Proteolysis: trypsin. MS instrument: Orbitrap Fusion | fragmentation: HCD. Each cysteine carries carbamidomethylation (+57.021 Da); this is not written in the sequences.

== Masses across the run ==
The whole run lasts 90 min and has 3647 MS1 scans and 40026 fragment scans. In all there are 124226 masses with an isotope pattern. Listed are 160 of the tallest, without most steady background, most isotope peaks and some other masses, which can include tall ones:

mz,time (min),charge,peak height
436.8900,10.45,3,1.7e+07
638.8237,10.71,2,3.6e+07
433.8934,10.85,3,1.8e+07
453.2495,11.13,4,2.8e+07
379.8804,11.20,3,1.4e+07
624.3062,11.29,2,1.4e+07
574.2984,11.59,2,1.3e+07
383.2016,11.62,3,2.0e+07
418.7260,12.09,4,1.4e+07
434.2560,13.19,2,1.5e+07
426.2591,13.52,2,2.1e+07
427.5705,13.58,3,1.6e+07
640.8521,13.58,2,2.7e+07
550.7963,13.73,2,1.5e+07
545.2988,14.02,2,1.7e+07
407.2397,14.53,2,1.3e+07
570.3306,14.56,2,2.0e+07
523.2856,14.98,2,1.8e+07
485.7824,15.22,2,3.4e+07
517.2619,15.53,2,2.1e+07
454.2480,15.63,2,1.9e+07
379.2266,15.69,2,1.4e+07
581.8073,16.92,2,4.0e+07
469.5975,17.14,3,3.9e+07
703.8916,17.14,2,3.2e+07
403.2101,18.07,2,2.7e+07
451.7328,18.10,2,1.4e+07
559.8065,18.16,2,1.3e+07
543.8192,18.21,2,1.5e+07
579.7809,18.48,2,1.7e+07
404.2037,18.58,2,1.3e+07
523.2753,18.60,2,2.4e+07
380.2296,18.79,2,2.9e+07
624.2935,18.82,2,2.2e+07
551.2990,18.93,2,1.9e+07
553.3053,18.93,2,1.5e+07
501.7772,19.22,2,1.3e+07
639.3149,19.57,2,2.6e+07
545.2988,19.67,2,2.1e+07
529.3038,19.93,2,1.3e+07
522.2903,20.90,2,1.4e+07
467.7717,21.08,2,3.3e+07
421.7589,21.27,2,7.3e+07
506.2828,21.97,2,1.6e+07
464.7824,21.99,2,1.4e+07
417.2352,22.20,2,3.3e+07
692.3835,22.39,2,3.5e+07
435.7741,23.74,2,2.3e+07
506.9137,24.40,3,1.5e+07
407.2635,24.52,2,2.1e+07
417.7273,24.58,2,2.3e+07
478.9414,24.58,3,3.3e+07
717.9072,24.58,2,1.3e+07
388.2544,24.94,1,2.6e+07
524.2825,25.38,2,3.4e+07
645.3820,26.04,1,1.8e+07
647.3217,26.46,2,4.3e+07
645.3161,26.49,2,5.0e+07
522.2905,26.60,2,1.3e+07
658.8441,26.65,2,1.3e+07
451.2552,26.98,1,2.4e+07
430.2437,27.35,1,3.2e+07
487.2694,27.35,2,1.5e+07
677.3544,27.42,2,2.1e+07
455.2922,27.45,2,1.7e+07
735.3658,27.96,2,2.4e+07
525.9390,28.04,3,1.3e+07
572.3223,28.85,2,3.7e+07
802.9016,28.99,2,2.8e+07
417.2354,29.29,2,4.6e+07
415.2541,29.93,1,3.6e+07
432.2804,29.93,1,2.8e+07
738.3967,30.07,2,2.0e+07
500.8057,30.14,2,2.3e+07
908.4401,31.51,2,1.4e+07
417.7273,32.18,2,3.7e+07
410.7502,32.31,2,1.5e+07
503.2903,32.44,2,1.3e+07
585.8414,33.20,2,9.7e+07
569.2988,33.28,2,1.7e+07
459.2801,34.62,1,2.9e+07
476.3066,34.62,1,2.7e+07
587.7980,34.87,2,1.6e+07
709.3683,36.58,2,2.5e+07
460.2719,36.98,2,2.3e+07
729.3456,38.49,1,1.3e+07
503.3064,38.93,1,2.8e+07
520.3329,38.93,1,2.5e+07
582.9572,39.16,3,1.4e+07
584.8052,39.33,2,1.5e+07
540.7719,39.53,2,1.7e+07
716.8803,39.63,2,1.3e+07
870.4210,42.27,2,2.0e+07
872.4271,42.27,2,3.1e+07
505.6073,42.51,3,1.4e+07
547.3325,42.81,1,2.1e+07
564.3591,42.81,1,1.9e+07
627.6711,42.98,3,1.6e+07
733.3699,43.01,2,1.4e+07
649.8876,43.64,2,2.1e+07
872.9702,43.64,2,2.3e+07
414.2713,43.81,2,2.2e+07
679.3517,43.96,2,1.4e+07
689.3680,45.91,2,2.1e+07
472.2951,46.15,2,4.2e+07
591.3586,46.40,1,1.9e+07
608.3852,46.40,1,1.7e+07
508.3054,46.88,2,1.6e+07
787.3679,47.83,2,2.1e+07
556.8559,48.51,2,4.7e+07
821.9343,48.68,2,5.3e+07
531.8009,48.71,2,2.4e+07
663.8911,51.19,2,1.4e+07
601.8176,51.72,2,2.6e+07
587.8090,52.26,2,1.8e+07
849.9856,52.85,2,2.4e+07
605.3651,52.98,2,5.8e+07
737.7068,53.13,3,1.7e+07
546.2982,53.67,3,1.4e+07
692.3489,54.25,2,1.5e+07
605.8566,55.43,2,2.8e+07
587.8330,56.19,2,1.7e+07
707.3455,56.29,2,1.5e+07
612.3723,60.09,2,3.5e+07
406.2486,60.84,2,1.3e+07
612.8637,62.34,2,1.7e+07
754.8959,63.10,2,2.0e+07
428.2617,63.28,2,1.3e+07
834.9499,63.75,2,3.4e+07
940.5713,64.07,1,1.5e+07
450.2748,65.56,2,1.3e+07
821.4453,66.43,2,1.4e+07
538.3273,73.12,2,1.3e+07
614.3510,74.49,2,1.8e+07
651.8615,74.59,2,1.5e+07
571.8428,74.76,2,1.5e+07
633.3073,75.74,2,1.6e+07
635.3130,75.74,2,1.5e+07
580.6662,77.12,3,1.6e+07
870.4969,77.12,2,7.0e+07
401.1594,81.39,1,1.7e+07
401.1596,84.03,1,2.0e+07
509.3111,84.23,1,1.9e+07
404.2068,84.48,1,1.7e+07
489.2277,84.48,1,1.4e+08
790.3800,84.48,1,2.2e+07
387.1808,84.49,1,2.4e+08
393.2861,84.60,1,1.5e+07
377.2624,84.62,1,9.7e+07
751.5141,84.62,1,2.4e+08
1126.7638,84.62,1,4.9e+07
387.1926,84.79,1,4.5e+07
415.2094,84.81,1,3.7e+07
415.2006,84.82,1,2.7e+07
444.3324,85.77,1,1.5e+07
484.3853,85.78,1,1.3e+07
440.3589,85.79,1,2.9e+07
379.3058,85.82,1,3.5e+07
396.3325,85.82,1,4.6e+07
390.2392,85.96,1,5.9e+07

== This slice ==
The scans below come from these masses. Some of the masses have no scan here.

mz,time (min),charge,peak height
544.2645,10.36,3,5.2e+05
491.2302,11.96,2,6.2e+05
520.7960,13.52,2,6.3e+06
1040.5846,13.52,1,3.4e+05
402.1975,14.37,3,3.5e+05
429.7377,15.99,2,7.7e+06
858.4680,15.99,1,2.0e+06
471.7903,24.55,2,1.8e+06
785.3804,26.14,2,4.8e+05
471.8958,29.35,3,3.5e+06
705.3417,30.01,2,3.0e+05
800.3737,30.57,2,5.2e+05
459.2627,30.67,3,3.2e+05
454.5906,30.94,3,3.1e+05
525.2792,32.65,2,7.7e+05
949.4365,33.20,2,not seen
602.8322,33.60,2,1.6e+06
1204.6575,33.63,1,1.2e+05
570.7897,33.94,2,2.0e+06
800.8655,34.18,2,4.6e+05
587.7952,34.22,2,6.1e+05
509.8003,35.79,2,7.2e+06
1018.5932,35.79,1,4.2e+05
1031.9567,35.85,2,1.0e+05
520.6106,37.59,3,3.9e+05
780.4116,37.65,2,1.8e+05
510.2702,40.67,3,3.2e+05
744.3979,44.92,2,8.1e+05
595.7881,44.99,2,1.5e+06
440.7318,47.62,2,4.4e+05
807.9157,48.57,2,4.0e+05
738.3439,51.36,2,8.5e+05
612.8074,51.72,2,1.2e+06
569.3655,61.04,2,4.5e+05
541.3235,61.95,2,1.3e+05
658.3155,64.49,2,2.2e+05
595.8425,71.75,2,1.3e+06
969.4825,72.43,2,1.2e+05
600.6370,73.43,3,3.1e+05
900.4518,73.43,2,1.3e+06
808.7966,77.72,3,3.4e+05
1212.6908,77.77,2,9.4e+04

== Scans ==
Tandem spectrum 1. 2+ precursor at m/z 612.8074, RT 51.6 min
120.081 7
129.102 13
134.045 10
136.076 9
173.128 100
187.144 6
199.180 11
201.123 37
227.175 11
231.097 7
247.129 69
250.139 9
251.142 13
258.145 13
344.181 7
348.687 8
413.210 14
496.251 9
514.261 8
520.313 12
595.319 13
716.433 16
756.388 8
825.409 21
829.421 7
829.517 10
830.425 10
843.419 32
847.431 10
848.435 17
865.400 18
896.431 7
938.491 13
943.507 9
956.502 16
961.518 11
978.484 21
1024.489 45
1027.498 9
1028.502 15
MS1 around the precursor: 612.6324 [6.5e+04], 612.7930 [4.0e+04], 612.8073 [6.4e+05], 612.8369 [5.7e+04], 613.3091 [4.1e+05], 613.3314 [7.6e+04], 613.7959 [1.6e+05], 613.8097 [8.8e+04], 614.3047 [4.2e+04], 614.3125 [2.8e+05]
Suggested sequence: TVGAGQVTEILD + a sodium ion in place of a proton (+21.982 Da) (site open) [fairly high]
Explained peaks: y1 at 134.045 | a2 at 173.128 | internal IL-28 at 199.180 | b2 at 201.123 | internal IL at 227.175 | y2 at 247.129 | b3 at 258.145 | b6-18 at 496.251 | b6 at 514.261 | b7-18 at 595.319 | b9 at 865.400 | y8 at 896.431 | b10 at 978.484 | y10 at 1024.489

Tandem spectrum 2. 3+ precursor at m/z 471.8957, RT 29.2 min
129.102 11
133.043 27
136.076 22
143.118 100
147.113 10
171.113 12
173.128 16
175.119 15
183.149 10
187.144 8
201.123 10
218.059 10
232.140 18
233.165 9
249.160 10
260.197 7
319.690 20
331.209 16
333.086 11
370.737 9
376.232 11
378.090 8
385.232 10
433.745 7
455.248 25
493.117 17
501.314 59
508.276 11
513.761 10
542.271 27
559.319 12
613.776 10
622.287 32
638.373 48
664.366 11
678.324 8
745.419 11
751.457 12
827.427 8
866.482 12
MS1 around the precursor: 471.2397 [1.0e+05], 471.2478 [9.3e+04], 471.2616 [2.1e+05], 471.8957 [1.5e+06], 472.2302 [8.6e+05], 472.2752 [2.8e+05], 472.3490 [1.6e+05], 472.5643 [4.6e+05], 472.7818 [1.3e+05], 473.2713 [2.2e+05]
Suggested sequence: no confident match

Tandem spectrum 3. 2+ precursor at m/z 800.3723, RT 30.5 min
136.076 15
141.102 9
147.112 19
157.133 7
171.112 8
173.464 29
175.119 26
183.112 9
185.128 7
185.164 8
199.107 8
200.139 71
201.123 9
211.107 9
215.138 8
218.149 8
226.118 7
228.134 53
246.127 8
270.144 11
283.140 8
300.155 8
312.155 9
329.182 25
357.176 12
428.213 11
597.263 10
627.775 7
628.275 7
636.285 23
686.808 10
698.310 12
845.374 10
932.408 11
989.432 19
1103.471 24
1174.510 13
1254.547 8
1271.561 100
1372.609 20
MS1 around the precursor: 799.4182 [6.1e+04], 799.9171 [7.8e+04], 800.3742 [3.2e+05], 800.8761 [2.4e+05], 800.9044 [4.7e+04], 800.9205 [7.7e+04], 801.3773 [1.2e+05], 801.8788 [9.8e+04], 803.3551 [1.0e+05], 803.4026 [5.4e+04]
Suggested sequence: NITPANGSFTSGYDR [high]
Explained peaks: imm Y at 136.076 | internal TP-28 at 171.112 | y1 at 175.119 | internal TP at 199.107 | a2 at 200.139 | b2-17 at 211.107 | internal IT at 215.138 | b2 at 228.134 | internal TPA at 270.144 | internal PAN at 283.140 | b3-17 at 312.155 | b3 at 329.182 | y5 at 597.263 | y12-17(2+) at 627.775 | y12-17(2+) M+1 at 628.275 | y12(2+) at 636.285 | y13(2+) at 686.808 | y6 at 698.310 | y7 at 845.374 | y8 at 932.408 | y9 at 989.432 | y10 at 1103.471 | y11 at 1174.510 | y12-17 at 1254.547 | y12 at 1271.561 | y13 at 1372.609

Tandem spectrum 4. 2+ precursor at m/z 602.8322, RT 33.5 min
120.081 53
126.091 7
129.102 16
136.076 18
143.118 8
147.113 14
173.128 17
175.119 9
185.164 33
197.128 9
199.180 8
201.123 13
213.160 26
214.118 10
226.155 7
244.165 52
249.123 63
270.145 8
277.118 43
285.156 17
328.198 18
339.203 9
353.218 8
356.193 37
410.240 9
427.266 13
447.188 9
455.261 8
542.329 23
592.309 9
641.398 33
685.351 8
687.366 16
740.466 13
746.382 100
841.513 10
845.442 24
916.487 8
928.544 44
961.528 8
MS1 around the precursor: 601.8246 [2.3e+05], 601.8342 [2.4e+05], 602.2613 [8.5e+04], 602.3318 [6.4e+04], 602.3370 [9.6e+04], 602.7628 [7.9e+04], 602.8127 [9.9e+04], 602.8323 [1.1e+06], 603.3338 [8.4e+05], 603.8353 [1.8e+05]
Suggested sequence: FESTVVGGAIPK [high]
Explained peaks: imm F at 120.081 | y1-18 at 129.102 | y1 at 147.113 | internal TV-28 at 173.128 | internal TV at 201.123 | internal VGG at 214.118 | y2-18 at 226.155 | y2 at 244.165 | a2 at 249.123 | b2 at 277.118 | internal VGGA at 285.156 | internal GAIP at 339.203 | b4-18 at 447.188 | y6 at 542.329 | y7 at 641.398 | y8 at 740.466 | y9 at 841.513 | y10 at 928.544

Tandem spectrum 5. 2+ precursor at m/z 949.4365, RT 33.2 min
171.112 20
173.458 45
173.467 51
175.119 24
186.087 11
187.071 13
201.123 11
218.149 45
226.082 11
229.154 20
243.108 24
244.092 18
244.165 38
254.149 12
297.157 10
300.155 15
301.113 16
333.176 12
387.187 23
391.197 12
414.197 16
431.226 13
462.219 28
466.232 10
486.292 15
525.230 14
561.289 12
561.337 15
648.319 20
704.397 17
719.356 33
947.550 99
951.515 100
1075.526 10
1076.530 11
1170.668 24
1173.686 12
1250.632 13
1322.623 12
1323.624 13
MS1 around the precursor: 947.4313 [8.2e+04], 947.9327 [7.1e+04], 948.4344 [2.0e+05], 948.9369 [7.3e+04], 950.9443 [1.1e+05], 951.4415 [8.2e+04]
Suggested sequence: not identified

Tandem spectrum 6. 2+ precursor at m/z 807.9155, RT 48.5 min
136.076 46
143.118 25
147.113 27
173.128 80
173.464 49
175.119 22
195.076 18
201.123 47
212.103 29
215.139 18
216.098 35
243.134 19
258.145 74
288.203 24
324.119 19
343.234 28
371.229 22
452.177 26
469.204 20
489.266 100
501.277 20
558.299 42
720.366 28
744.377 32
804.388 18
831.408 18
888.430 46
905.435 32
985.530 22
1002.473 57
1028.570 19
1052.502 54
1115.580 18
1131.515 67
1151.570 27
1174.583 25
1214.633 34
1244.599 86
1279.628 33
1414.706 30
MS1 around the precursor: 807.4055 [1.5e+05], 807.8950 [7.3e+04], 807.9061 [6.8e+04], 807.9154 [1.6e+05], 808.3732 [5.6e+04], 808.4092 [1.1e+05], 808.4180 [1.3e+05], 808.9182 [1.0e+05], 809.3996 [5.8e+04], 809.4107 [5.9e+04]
Suggested sequence: TVGILENGSWGPTAGR [high]
Explained peaks: a2 at 173.128 | y1 at 175.119 | b2 at 201.123 | internal LE-28 at 215.139 | internal LE at 243.134 | b3 at 258.145 | a4 at 343.234 | b4 at 371.229 | y5 at 501.277 | y6 at 558.299 | y7 at 744.377 | y8 at 831.408 | y9 at 888.430 | y10 at 1002.473 | y11 at 1131.515 | y12 at 1244.599 | y14 at 1414.706

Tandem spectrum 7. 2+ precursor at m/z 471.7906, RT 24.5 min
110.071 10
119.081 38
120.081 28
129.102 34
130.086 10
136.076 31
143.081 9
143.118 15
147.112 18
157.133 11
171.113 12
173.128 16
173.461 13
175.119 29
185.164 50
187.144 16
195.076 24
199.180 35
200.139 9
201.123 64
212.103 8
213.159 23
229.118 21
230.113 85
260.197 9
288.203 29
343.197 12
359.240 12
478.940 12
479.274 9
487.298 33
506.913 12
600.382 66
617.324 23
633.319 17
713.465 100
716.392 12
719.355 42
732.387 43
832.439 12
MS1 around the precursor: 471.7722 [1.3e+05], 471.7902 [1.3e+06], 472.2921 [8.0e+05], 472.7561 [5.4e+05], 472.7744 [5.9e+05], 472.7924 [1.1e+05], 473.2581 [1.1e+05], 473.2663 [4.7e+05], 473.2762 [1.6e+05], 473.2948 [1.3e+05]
Suggested sequence: TQIIQAIR [high]
Explained peaks: y1 at 175.119 | b2-18 at 212.103 | b2 at 230.113 | y2 at 288.203 | b3 at 343.197 | y3 at 359.240 | y4 at 487.298 | y5 at 600.382 | y6 at 713.465

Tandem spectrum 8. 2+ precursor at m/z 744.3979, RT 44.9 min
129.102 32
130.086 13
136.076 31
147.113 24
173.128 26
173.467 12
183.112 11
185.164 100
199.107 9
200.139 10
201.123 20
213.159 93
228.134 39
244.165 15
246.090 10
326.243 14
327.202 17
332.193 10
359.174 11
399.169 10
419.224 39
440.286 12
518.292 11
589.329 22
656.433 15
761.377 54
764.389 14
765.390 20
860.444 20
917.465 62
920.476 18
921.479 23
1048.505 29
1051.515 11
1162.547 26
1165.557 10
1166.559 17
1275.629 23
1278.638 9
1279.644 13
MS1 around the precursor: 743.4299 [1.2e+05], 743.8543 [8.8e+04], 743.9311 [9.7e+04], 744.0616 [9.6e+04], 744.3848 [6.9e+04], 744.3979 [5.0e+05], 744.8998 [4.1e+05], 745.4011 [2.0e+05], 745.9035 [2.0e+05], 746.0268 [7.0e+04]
Suggested sequence: IVLNMGVGDAVSNAK [high]
Explained peaks: y1-18 at 129.102 | y1-17 at 130.086 | y1 at 147.113 | a2 at 185.164 | y2-18 at 200.139 | y2-17 at 201.123 | b2 at 213.159 | internal LN at 228.134 | internal NM at 246.090 | b3 at 326.243 | internal VLN at 327.202 | y3 at 332.193 | internal LNM at 359.174 | y4 at 419.224 | b4 at 440.286 | y5 at 518.292 | y6 at 589.329 | y8 at 761.377 | y9 at 860.444 | y10 at 917.465 | y11 at 1048.505 | y12 at 1162.547 | y13 at 1275.629

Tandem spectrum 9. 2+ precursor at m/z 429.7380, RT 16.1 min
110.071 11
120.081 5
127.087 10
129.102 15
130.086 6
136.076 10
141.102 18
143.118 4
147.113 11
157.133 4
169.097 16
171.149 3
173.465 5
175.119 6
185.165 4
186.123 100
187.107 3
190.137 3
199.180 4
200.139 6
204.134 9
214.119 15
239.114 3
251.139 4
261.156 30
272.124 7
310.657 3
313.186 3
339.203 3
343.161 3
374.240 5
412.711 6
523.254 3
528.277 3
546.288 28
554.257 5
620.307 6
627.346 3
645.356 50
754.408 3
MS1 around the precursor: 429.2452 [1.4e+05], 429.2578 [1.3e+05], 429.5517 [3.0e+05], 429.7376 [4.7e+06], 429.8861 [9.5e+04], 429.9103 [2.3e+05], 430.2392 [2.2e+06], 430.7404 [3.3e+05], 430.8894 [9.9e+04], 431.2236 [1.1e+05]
Suggested sequence: NVVDGLGGK [high]
Explained peaks: y1-18 at 129.102 | y1-17 at 130.086 | y1 at 147.113 | a2 at 186.123 | y2-17 at 187.107 | y2 at 204.134 | b2 at 214.119 | y3 at 261.156 | internal VDG at 272.124 | b3 at 313.186 | internal DGLG at 343.161 | y4 at 374.240 | y6-18 at 528.277 | y6 at 546.288 | y7-18 at 627.346 | y7 at 645.356

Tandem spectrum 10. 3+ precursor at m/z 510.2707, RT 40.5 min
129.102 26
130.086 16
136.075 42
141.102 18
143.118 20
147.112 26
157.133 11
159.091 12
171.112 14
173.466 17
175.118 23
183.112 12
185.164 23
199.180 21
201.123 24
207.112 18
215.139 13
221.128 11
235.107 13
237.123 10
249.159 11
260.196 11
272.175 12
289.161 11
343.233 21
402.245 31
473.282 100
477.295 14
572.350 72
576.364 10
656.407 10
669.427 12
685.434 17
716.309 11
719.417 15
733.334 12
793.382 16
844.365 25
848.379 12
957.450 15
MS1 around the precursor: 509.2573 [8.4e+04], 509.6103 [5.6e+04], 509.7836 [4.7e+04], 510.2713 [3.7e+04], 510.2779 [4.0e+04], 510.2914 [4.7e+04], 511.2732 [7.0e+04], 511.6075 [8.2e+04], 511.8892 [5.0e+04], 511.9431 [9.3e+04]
Suggested sequence: KDDIEDQLVAINR [high]
Explained peaks: y1 at 175.118 | y2 at 289.161 | y3 at 402.245 | y4 at 473.282 | y5 at 572.350 | y6 at 685.434 | b6 at 716.309 | b7 at 844.365 | b8 at 957.450

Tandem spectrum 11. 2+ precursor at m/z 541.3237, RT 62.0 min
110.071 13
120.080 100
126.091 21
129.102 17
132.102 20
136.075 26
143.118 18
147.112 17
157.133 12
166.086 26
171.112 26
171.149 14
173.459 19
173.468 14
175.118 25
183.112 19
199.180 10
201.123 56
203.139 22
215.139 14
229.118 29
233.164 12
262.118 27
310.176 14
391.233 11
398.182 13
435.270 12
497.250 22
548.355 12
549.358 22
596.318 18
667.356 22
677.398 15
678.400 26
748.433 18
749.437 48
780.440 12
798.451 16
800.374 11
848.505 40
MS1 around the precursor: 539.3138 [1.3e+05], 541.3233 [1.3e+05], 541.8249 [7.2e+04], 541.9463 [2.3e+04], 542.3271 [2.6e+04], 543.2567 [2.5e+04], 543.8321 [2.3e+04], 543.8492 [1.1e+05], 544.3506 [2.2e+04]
Suggested sequence: LGLPYHVVAL [medium]
Explained peaks: imm H at 110.071 | y1 at 132.102 | imm Y at 136.075 | a2 at 143.118 | b2 at 171.112 | y2 at 203.139 | b7 at 780.440 | y7 at 798.451

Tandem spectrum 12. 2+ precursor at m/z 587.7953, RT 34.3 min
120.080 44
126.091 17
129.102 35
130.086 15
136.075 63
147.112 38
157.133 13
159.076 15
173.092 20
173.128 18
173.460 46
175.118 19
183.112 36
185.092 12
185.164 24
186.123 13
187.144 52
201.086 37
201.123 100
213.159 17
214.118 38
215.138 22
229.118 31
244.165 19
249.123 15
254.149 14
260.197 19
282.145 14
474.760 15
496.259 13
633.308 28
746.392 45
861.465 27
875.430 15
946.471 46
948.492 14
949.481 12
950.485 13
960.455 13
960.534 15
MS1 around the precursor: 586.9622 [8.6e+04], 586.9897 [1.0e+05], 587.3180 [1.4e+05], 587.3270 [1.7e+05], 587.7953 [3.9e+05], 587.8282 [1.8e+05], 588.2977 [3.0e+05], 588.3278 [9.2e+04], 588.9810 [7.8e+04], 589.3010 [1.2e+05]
Suggested sequence: EVAELEDEIK [high]
Explained peaks: y1-18 at 129.102 | y1-17 at 130.086 | y1 at 147.112 | a2 at 201.123 | b2 at 229.118 | y2 at 260.197 | b3-18 at 282.145 | y5 at 633.308 | y6 at 746.392 | y7 at 875.430 | y8 at 946.471

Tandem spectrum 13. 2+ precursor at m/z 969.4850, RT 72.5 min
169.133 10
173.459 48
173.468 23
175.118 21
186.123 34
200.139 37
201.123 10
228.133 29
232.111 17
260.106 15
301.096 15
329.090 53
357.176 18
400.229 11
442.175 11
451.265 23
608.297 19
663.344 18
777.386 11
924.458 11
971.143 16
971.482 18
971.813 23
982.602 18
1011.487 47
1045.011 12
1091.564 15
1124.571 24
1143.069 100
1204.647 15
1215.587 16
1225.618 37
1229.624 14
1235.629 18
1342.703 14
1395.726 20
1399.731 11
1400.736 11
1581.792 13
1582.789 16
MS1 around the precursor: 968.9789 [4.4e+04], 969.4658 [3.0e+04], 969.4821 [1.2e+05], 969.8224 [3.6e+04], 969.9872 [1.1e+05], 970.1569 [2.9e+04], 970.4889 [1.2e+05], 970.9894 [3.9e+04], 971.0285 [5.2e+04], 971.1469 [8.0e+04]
Suggested sequence: NLEGEGLTISFNPDYLR [high]
Explained peaks: y1 at 175.118 | a2 at 200.139 | b2 at 228.133 | b3 at 357.176 | y3 at 451.265 | y5 at 663.344 | y6 at 777.386 | y7 at 924.458 | y8 at 1011.487 | y9 at 1124.571 | y10 at 1225.618 | y12 at 1395.726 | y14 at 1581.792 | y14 M+1 at 1582.789

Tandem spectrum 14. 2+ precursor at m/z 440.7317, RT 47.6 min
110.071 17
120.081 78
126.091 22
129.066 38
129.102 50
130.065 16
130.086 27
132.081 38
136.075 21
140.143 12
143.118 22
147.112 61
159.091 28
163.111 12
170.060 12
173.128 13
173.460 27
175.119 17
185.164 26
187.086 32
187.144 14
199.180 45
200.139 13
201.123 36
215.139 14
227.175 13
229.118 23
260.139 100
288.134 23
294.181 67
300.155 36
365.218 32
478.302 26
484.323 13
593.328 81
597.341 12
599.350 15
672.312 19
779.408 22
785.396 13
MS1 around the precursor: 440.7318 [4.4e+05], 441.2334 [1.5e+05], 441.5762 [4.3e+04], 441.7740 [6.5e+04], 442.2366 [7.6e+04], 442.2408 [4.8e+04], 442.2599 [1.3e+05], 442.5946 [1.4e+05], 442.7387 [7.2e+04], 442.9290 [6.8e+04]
Suggested sequence: TWDLAFK [high]
Explained peaks: imm F at 120.081 | y1-18 at 129.102 | y1-17 at 130.086 | y1 at 147.112 | imm W at 159.091 | internal DL-28 at 201.123 | internal DL at 229.118 | a2 at 260.139 | b2 at 288.134 | y2 at 294.181 | internal DLA at 300.155 | y3 at 365.218 | y4 at 478.302 | y5 at 593.328 | y6 at 779.408

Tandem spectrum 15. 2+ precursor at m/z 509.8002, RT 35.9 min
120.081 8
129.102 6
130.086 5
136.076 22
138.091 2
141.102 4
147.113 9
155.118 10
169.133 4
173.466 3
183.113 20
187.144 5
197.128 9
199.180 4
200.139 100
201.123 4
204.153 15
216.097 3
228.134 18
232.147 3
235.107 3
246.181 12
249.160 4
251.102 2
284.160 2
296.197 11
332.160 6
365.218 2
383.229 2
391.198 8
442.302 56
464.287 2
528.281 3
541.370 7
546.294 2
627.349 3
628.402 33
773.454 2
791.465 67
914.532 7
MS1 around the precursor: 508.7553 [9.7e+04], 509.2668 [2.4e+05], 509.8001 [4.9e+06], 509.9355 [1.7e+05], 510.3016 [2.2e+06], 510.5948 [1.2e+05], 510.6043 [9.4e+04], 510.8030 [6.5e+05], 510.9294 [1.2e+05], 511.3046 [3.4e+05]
Suggested sequence: NLYSVPVVK [high]
Explained peaks: y1-18 at 129.102 | y1-17 at 130.086 | imm Y at 136.076 | y1 at 147.113 | internal VP-28 at 169.133 | internal VP at 197.128 | a2 at 200.139 | b2 at 228.134 | y2 at 246.181 | internal YS at 251.102 | internal SVP at 284.160 | internal VPV at 296.197 | internal SVPV at 383.229 | b3 at 391.198 | y4 at 442.302 | y5 at 541.370 | y6 at 628.402 | y7-18 at 773.454 | y7 at 791.465

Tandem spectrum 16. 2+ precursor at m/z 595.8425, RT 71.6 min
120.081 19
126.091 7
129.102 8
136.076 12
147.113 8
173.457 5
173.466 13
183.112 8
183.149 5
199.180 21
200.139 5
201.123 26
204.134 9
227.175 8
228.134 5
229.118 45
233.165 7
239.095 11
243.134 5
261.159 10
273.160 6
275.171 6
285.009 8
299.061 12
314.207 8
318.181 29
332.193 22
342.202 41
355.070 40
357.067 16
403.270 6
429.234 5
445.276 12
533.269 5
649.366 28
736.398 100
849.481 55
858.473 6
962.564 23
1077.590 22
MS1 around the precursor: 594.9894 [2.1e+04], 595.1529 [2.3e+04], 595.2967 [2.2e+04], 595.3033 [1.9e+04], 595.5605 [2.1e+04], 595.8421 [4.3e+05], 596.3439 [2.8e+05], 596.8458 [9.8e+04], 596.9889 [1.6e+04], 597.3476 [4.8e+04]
Suggested sequence: IDIISGFLGAGK [high]
Explained peaks: imm F at 120.081 | y1-18 at 129.102 | y1 at 147.113 | internal II-28 at 199.180 | a2 at 201.123 | y2 at 204.134 | internal II at 227.175 | b2 at 229.118 | internal FL-28 at 233.165 | internal FL at 261.159 | y3 at 275.171 | a3 at 314.207 | internal GFL at 318.181 | y4 at 332.193 | b3 at 342.202 | internal DIIS at 429.234 | y5 at 445.276 | y7 at 649.366 | y8 at 736.398 | y9 at 849.481 | y10 at 962.564 | y11 at 1077.590

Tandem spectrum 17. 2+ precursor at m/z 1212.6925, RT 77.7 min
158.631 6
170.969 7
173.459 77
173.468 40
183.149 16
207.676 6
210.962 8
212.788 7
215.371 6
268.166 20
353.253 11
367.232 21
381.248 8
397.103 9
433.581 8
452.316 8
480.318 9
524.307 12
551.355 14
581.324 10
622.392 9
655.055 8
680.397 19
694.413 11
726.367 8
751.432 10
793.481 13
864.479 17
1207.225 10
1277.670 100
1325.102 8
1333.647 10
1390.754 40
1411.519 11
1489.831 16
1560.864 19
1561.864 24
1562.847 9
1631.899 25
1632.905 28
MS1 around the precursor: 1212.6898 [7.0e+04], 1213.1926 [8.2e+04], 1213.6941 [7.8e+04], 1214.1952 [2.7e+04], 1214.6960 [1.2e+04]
Suggested sequence: IAEPIGVIAAVIPTTNPTSTAIFK [fairly high]
Explained peaks: internal PIG at 268.166 | internal PIGV at 367.232 | internal AVIP at 381.248 | internal PIGVI at 480.318 | b5 at 524.307 | internal PIGVIA at 551.355 | b6 at 581.324 | b7 at 680.397 | b8 at 793.481 | y8 at 864.479 | y12 at 1277.670 | y13 at 1390.754 | y14 at 1489.831 | y15 at 1560.864 | y15 M+1 at 1561.864 | y16 at 1631.899 | y16 M+1 at 1632.905

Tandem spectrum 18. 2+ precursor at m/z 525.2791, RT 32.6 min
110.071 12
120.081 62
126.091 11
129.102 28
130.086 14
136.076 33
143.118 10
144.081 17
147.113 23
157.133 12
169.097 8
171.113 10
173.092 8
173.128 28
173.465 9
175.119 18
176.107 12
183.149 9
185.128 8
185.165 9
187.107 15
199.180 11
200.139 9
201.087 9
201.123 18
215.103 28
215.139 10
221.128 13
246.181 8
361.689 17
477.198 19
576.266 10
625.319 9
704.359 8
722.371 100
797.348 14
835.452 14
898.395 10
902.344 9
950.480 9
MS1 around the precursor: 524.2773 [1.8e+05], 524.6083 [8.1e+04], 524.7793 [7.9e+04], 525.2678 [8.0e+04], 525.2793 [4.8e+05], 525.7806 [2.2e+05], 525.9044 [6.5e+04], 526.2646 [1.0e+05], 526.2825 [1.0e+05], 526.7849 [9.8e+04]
Suggested sequence: VDIPSYEVK [high]
Explained peaks: y1-18 at 129.102 | y1-17 at 130.086 | imm Y at 136.076 | y1 at 147.113 | a2 at 187.107 | b2 at 215.103 | y2 at 246.181 | y6(2+) at 361.689 | internal PSYE at 477.198 | internal PSYEV at 576.266 | y5 at 625.319 | y6-18 at 704.359 | y6 at 722.371 | y7 at 835.452 | y8 at 950.480

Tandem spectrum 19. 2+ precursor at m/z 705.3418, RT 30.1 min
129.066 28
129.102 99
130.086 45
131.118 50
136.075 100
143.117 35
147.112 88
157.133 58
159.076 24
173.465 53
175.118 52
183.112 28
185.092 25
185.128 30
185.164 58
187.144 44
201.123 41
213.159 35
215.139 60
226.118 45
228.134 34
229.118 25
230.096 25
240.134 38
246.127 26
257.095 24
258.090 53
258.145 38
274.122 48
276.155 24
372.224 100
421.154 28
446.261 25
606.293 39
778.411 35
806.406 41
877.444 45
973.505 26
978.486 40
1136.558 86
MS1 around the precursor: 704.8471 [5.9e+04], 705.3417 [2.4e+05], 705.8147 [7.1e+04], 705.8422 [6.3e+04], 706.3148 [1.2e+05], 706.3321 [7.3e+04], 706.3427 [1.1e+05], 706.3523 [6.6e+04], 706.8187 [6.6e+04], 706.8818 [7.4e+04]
Suggested sequence: LCGTTASLCGIEK [high]
Explained peaks: y1-18 at 129.102 | y1-17 at 130.086 | y1 at 147.112 | a2 at 246.127 | y2-18 at 258.145 | b2 at 274.122 | y2 at 276.155 | y4 at 446.261 | y5 at 606.293 | y7 at 806.406 | y8 at 877.444 | y9 at 978.486 | y11 at 1136.558

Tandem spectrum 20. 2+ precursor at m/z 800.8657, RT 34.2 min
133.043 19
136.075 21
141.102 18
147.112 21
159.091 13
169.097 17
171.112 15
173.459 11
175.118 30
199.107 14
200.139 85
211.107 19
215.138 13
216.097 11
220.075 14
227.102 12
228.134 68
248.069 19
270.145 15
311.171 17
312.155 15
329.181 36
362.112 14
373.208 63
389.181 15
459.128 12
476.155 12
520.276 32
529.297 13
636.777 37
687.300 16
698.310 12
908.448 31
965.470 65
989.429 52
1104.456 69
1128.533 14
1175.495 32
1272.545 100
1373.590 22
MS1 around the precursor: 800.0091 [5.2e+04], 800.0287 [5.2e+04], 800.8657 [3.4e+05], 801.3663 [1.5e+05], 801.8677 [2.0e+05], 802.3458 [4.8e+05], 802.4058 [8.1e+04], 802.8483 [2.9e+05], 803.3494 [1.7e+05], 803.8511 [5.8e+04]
Relative to scan 3, this peptide measures about 0.99 Da heavier. Shared peaks include that scan's b2, b3, y1, y6 and y9. Shifted by that mass, divided by the ion's charge: that scan's y10 to 1104.456, y11 to 1175.495, y12 to 1272.545, y12(2+) to 636.777, y13 to 1373.590.
Suggested sequence: NITPAN(deam)GSFTSGYDR [high]
Explained peaks: imm Y at 136.075 | internal PA-28 at 141.102 | internal PA at 169.097 | internal TP-28 at 171.112 | y1 at 175.118 | internal TP at 199.107 | a2 at 200.139 | b2-17 at 211.107 | internal IT at 215.138 | b2 at 228.134 | internal TPA at 270.145 | b3-18 at 311.171 | b3-17 at 312.155 | b3 at 329.181 | y12(2+) at 636.777 | y13(2+) at 687.300 | y6 at 698.310 | y9 at 989.429 | y10 at 1104.456 | y11 at 1175.495 | y12 at 1272.545 | y13 at 1373.590

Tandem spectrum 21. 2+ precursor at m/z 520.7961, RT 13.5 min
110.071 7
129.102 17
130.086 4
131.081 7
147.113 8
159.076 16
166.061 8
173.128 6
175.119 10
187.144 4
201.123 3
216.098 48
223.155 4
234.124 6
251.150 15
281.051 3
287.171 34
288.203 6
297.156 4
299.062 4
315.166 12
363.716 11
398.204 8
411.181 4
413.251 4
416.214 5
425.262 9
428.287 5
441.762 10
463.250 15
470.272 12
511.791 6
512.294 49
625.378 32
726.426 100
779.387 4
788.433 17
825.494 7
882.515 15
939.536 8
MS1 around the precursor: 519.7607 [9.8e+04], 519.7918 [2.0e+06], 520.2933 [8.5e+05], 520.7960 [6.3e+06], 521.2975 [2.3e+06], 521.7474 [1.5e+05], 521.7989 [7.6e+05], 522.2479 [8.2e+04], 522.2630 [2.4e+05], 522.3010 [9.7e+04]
Suggested sequence: TGGVTISHLR [high]
Explained peaks: imm H at 110.071 | a2 at 131.081 | b2 at 159.076 | internal VT-28 at 173.128 | y1 at 175.119 | internal VT at 201.123 | b3 at 216.098 | internal HL-28 at 223.155 | internal HL at 251.150 | a4 at 287.171 | y2 at 288.203 | b4-18 at 297.156 | b4 at 315.166 | y6(2+) at 363.716 | b5-18 at 398.204 | y7(2+) at 413.251 | b5 at 416.214 | y3 at 425.262 | y8(2+) at 441.762 | y9(2+) at 470.272 | parent-18(2+) at 511.791 | y4 at 512.294 | y5 at 625.378 | y6 at 726.426 | y7 at 825.494 | y8 at 882.515 | y9 at 939.536

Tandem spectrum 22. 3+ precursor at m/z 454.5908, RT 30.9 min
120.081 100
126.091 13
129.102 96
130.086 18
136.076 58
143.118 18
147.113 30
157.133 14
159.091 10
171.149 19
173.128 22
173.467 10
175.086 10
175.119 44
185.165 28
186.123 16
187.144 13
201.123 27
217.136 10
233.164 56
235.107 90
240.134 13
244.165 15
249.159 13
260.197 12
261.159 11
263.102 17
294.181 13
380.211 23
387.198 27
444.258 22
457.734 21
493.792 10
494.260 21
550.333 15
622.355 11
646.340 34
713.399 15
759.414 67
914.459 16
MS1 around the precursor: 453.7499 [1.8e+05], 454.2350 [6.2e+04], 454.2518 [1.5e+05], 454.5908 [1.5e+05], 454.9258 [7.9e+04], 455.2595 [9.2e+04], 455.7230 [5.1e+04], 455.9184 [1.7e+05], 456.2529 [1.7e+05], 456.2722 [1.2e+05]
Suggested sequence: DFIVKPFKPDR [high]
Explained peaks: imm F at 120.081 | y1 at 175.119 | a2 at 235.107 | b2 at 263.102 | y6(2+) at 380.211 | y3 at 387.198 | y7(2+) at 444.258 | y8(2+) at 493.792 | y9(2+) at 550.333 | y6 at 759.414

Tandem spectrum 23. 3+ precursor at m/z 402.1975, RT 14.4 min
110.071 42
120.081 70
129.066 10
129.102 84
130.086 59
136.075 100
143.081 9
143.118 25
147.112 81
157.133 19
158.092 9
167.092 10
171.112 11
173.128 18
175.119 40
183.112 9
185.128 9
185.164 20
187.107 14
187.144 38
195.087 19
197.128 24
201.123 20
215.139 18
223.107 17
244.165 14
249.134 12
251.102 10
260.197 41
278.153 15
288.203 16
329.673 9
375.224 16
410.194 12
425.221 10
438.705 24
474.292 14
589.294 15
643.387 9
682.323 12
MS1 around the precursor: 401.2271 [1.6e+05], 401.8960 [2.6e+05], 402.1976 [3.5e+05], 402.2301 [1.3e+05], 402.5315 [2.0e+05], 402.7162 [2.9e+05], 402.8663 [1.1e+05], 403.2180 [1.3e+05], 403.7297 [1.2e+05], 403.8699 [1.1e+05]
Suggested sequence: NTLGHQEFMK [high]
Explained peaks: imm H at 110.071 | imm F at 120.081 | y1-18 at 129.102 | y1-17 at 130.086 | y1 at 147.112 | y2 at 278.153 | y6(2+) at 410.194 | y3 at 425.221 | y7(2+) at 438.705 | y5 at 682.323

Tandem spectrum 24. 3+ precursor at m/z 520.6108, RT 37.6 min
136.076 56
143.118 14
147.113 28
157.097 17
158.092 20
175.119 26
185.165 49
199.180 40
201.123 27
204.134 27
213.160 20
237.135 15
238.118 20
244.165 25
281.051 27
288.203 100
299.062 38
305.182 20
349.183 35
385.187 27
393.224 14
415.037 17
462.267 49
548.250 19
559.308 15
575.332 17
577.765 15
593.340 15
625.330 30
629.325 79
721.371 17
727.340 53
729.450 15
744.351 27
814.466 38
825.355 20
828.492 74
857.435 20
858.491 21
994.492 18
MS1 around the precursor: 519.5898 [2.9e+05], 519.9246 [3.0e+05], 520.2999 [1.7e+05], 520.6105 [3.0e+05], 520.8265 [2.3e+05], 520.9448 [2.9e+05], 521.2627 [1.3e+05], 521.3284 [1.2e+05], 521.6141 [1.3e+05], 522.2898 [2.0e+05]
Suggested sequence: GVHVVTVNEYLSSR [high]
Explained peaks: imm Y at 136.076 | b2 at 157.097 | y1-17 at 158.092 | y1 at 175.119 | y3 at 349.183 | b4 at 393.224 | y4 at 462.267 | b6-18 at 575.332 | b6 at 593.340 | y5 at 625.330

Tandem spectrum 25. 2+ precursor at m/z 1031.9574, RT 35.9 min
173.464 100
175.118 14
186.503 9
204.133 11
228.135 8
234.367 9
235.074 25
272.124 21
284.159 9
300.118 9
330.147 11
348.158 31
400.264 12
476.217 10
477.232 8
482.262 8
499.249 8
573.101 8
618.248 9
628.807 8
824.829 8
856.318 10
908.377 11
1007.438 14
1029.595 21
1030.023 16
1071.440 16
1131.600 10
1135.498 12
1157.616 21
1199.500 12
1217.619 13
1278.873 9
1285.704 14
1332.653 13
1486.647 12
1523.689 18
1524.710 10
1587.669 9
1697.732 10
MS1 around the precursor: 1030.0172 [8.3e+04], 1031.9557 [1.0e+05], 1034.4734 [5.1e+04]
Suggested sequence: M(ox)SIQTSSIQYENDDLM(ox)R [high]
Explained peaks: y1 at 175.118 | b2 at 235.074 | b3-64 at 284.159 | b3-18 at 330.147 | b3 at 348.158 | b4 at 476.217 | y7 at 908.377 | y8-64 at 1007.438 | y8 at 1071.440 | y9-64 at 1135.498 | y9 at 1199.500 | y12 at 1486.647 | y13-64 at 1523.689 | y14-18 at 1697.732

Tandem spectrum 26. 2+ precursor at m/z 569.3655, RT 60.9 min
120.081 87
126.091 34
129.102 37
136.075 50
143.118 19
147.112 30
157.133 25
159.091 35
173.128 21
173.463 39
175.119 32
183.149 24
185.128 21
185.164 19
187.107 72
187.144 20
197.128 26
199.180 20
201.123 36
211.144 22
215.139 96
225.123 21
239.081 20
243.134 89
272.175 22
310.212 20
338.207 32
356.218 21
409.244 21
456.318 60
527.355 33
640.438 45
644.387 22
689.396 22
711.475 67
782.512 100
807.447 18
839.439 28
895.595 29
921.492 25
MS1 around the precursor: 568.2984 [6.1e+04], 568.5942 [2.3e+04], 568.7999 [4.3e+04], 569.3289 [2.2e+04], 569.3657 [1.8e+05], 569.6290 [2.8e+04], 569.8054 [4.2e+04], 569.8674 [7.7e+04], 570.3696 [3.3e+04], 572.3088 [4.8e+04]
Suggested sequence: ELIAAIAPLVK [high]
Explained peaks: y1-18 at 129.102 | y1 at 147.112 | internal IA-28 at 157.133 | internal PL-28 at 183.149 | internal IA at 185.128 | internal PL at 211.144 | a2 at 215.139 | b2-18 at 225.123 | b2 at 243.134 | internal PLV at 310.212 | b3-18 at 338.207 | b3 at 356.218 | b4-18 at 409.244 | y4 at 456.318 | y5 at 527.355 | y6 at 640.438 | y7 at 711.475 | y8 at 782.512 | y9 at 895.595

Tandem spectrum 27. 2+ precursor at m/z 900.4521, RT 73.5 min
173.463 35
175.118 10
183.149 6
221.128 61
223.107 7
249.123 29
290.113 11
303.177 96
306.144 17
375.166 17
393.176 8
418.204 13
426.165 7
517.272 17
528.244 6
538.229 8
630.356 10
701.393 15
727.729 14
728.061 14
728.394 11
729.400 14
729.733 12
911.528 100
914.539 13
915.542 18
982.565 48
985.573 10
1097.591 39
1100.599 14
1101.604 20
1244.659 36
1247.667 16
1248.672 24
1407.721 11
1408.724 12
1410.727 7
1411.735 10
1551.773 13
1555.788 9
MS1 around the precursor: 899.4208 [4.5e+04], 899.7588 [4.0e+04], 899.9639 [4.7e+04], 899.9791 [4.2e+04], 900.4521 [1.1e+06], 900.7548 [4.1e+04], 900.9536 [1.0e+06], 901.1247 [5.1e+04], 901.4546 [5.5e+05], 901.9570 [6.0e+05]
Suggested sequence: TFGSYFDAPIAIVDQR [high]
Explained peaks: y1 at 175.118 | a2 at 221.128 | b2 at 249.123 | y2 at 303.177 | b3 at 306.144 | b4-18 at 375.166 | b4 at 393.176 | y3 at 418.204 | internal YFD at 426.165 | y4 at 517.272 | b5-18 at 538.229 | y5 at 630.356 | y6 at 701.393 | y8 at 911.528 | y9 at 982.565 | y10 at 1097.591 | y11 at 1244.659 | y12 at 1407.721 | y12 M+1 at 1408.724 | y14 at 1551.773

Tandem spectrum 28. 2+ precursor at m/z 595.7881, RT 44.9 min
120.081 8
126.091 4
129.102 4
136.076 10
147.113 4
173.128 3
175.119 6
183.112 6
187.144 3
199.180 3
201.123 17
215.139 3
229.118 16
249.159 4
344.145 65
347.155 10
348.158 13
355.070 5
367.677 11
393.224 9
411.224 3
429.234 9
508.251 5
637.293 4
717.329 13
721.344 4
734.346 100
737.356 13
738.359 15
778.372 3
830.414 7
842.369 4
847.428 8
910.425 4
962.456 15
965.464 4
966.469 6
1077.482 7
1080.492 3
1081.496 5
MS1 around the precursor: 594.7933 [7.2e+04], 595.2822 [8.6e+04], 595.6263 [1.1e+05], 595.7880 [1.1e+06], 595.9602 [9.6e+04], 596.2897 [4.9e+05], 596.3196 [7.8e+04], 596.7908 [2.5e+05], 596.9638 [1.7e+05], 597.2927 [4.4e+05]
Suggested sequence: LDDLPEDAFR [high]
Explained peaks: imm F at 120.081 | y1 at 175.119 | a2 at 201.123 | b2 at 229.118 | b3 at 344.145 | y6(2+) at 367.677 | y3 at 393.224 | y4 at 508.251 | y5 at 637.293 | y6 at 734.346 | y7 at 847.428 | y8 at 962.456 | y9 at 1077.482

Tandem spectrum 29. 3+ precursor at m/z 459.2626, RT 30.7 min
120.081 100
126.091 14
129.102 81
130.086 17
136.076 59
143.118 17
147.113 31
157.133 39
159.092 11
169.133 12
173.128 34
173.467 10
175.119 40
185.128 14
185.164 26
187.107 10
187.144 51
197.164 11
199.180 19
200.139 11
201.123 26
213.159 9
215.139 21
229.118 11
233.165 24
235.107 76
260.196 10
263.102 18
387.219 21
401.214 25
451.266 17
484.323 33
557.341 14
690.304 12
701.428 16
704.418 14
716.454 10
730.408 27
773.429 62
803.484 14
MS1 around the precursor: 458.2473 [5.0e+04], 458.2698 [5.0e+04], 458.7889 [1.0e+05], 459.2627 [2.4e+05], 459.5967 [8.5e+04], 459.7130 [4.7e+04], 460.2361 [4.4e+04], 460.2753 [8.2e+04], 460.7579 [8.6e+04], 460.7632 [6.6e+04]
Suggested sequence: not identified

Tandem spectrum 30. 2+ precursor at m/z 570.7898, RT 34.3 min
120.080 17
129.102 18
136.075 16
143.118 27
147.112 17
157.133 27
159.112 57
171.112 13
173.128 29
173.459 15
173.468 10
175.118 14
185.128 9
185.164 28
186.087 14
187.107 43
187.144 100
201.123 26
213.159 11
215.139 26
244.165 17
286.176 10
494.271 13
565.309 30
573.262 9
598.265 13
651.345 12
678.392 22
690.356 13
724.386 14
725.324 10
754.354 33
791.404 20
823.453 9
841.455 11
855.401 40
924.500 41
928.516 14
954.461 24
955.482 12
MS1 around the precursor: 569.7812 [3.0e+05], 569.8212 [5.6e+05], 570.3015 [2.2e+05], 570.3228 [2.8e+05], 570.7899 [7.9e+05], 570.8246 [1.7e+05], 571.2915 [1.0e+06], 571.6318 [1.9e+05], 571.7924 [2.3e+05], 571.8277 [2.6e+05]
Suggested sequence: SVVTGVEM(ox)FR [high]
Explained peaks: imm F at 120.080 | a2 at 159.112 | y1 at 175.118 | b2 at 187.107 | b3 at 286.176 | y4 at 598.265 | y6-64 at 690.356 | y6 at 754.354 | y7-64 at 791.404 | y7 at 855.401 | y8 at 954.461

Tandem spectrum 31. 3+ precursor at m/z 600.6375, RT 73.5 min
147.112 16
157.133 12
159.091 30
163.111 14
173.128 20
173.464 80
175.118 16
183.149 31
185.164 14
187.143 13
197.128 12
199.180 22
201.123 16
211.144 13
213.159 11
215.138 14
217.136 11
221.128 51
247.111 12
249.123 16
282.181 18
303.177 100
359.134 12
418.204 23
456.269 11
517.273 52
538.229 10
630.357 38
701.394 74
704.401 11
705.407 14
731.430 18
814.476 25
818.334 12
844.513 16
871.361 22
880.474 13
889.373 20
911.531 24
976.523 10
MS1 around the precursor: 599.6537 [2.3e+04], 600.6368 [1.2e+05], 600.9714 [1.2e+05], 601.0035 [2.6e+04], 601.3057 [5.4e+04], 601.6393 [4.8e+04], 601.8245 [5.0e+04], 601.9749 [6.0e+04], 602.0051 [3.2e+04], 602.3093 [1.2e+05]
The same neutral mass as scan 27, at another charge and at about the same time. Shared peaks include that scan's b2, y1, y2, y3, y4, y5, y6 and y8.
Suggested sequence: TFGSYFDAPIAIVDQR [high]
Explained peaks: y1 at 175.118 | internal PI-28 at 183.149 | internal IV-28 at 185.164 | internal PI at 211.144 | internal IV at 213.159 | a2 at 221.128 | b2 at 249.123 | internal API at 282.181 | y2 at 303.177 | y3 at 418.204 | y8(2+) at 456.269 | y4 at 517.273 | b5-18 at 538.229 | y5 at 630.357 | y6 at 701.394 | y7 at 814.476 | b7 at 818.334 | b8-18 at 871.361 | b8 at 889.373 | y8 at 911.531

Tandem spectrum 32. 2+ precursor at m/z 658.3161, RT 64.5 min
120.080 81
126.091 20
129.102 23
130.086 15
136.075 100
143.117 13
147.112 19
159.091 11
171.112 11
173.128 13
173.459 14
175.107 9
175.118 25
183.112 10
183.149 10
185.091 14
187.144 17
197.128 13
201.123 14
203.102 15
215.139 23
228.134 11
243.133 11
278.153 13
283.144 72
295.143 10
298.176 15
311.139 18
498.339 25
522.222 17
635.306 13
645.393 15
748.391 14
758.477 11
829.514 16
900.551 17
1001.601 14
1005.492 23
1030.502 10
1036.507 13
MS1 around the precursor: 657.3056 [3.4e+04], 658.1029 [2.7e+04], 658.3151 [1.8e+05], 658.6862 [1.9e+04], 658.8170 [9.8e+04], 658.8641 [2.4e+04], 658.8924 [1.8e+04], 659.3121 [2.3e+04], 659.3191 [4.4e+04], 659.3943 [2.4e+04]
Suggested sequence: YFEQLIDEMK [high]
Explained peaks: imm F at 120.080 | y1-18 at 129.102 | y1-17 at 130.086 | imm Y at 136.075 | y1 at 147.112 | y2 at 278.153 | a2 at 283.144 | b2 at 311.139 | y4 at 522.222 | y5 at 635.306 | y6 at 748.391 | y8 at 1005.492

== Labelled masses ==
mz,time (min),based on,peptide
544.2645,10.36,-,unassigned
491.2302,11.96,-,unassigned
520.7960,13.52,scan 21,TGGVTISHLR
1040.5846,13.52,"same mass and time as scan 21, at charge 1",TGGVTISHLR
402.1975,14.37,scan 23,NTLGHQEFMK
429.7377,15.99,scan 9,NVVDGLGGK
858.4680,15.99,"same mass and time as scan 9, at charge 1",NVVDGLGGK
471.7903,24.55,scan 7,TQIIQAIR
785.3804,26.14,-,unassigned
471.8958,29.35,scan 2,unassigned
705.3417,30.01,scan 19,LCGTTASLCGIEK
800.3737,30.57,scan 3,NITPANGSFTSGYDR
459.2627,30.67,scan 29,unassigned
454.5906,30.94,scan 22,DFIVKPFKPDR
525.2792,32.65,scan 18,VDIPSYEVK
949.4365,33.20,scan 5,unassigned
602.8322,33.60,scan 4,FESTVVGGAIPK
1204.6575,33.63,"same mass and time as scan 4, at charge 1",FESTVVGGAIPK
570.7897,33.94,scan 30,SVVTGVEM(ox)FR
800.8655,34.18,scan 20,NITPAN(deam)GSFTSGYDR
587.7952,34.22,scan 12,EVAELEDEIK
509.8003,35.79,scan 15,NLYSVPVVK
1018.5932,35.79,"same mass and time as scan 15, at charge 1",NLYSVPVVK
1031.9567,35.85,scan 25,M(ox)SIQTSSIQYENDDLM(ox)R
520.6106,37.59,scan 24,GVHVVTVNEYLSSR
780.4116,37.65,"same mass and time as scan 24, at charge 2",GVHVVTVNEYLSSR
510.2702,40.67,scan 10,KDDIEDQLVAINR
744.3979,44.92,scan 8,IVLNMGVGDAVSNAK
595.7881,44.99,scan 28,LDDLPEDAFR
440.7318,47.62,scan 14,TWDLAFK
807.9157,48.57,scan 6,TVGILENGSWGPTAGR
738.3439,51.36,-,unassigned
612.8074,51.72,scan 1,"TVGAGQVTEILD and a sodium ion in place of a proton (+21.982 Da), position not fixed by the fragments"
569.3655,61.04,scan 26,ELIAAIAPLVK
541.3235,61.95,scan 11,LGLPYHVVAL (uncertain)
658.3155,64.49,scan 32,YFEQLIDEMK
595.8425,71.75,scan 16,IDIISGFLGAGK
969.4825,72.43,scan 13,NLEGEGLTISFNPDYLR
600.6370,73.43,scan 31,TFGSYFDAPIAIVDQR
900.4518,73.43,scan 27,TFGSYFDAPIAIVDQR
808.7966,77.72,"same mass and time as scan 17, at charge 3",IAEPIGVIAAVIPTTNPTSTAIFK
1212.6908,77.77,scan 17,IAEPIGVIAAVIPTTNPTSTAIFK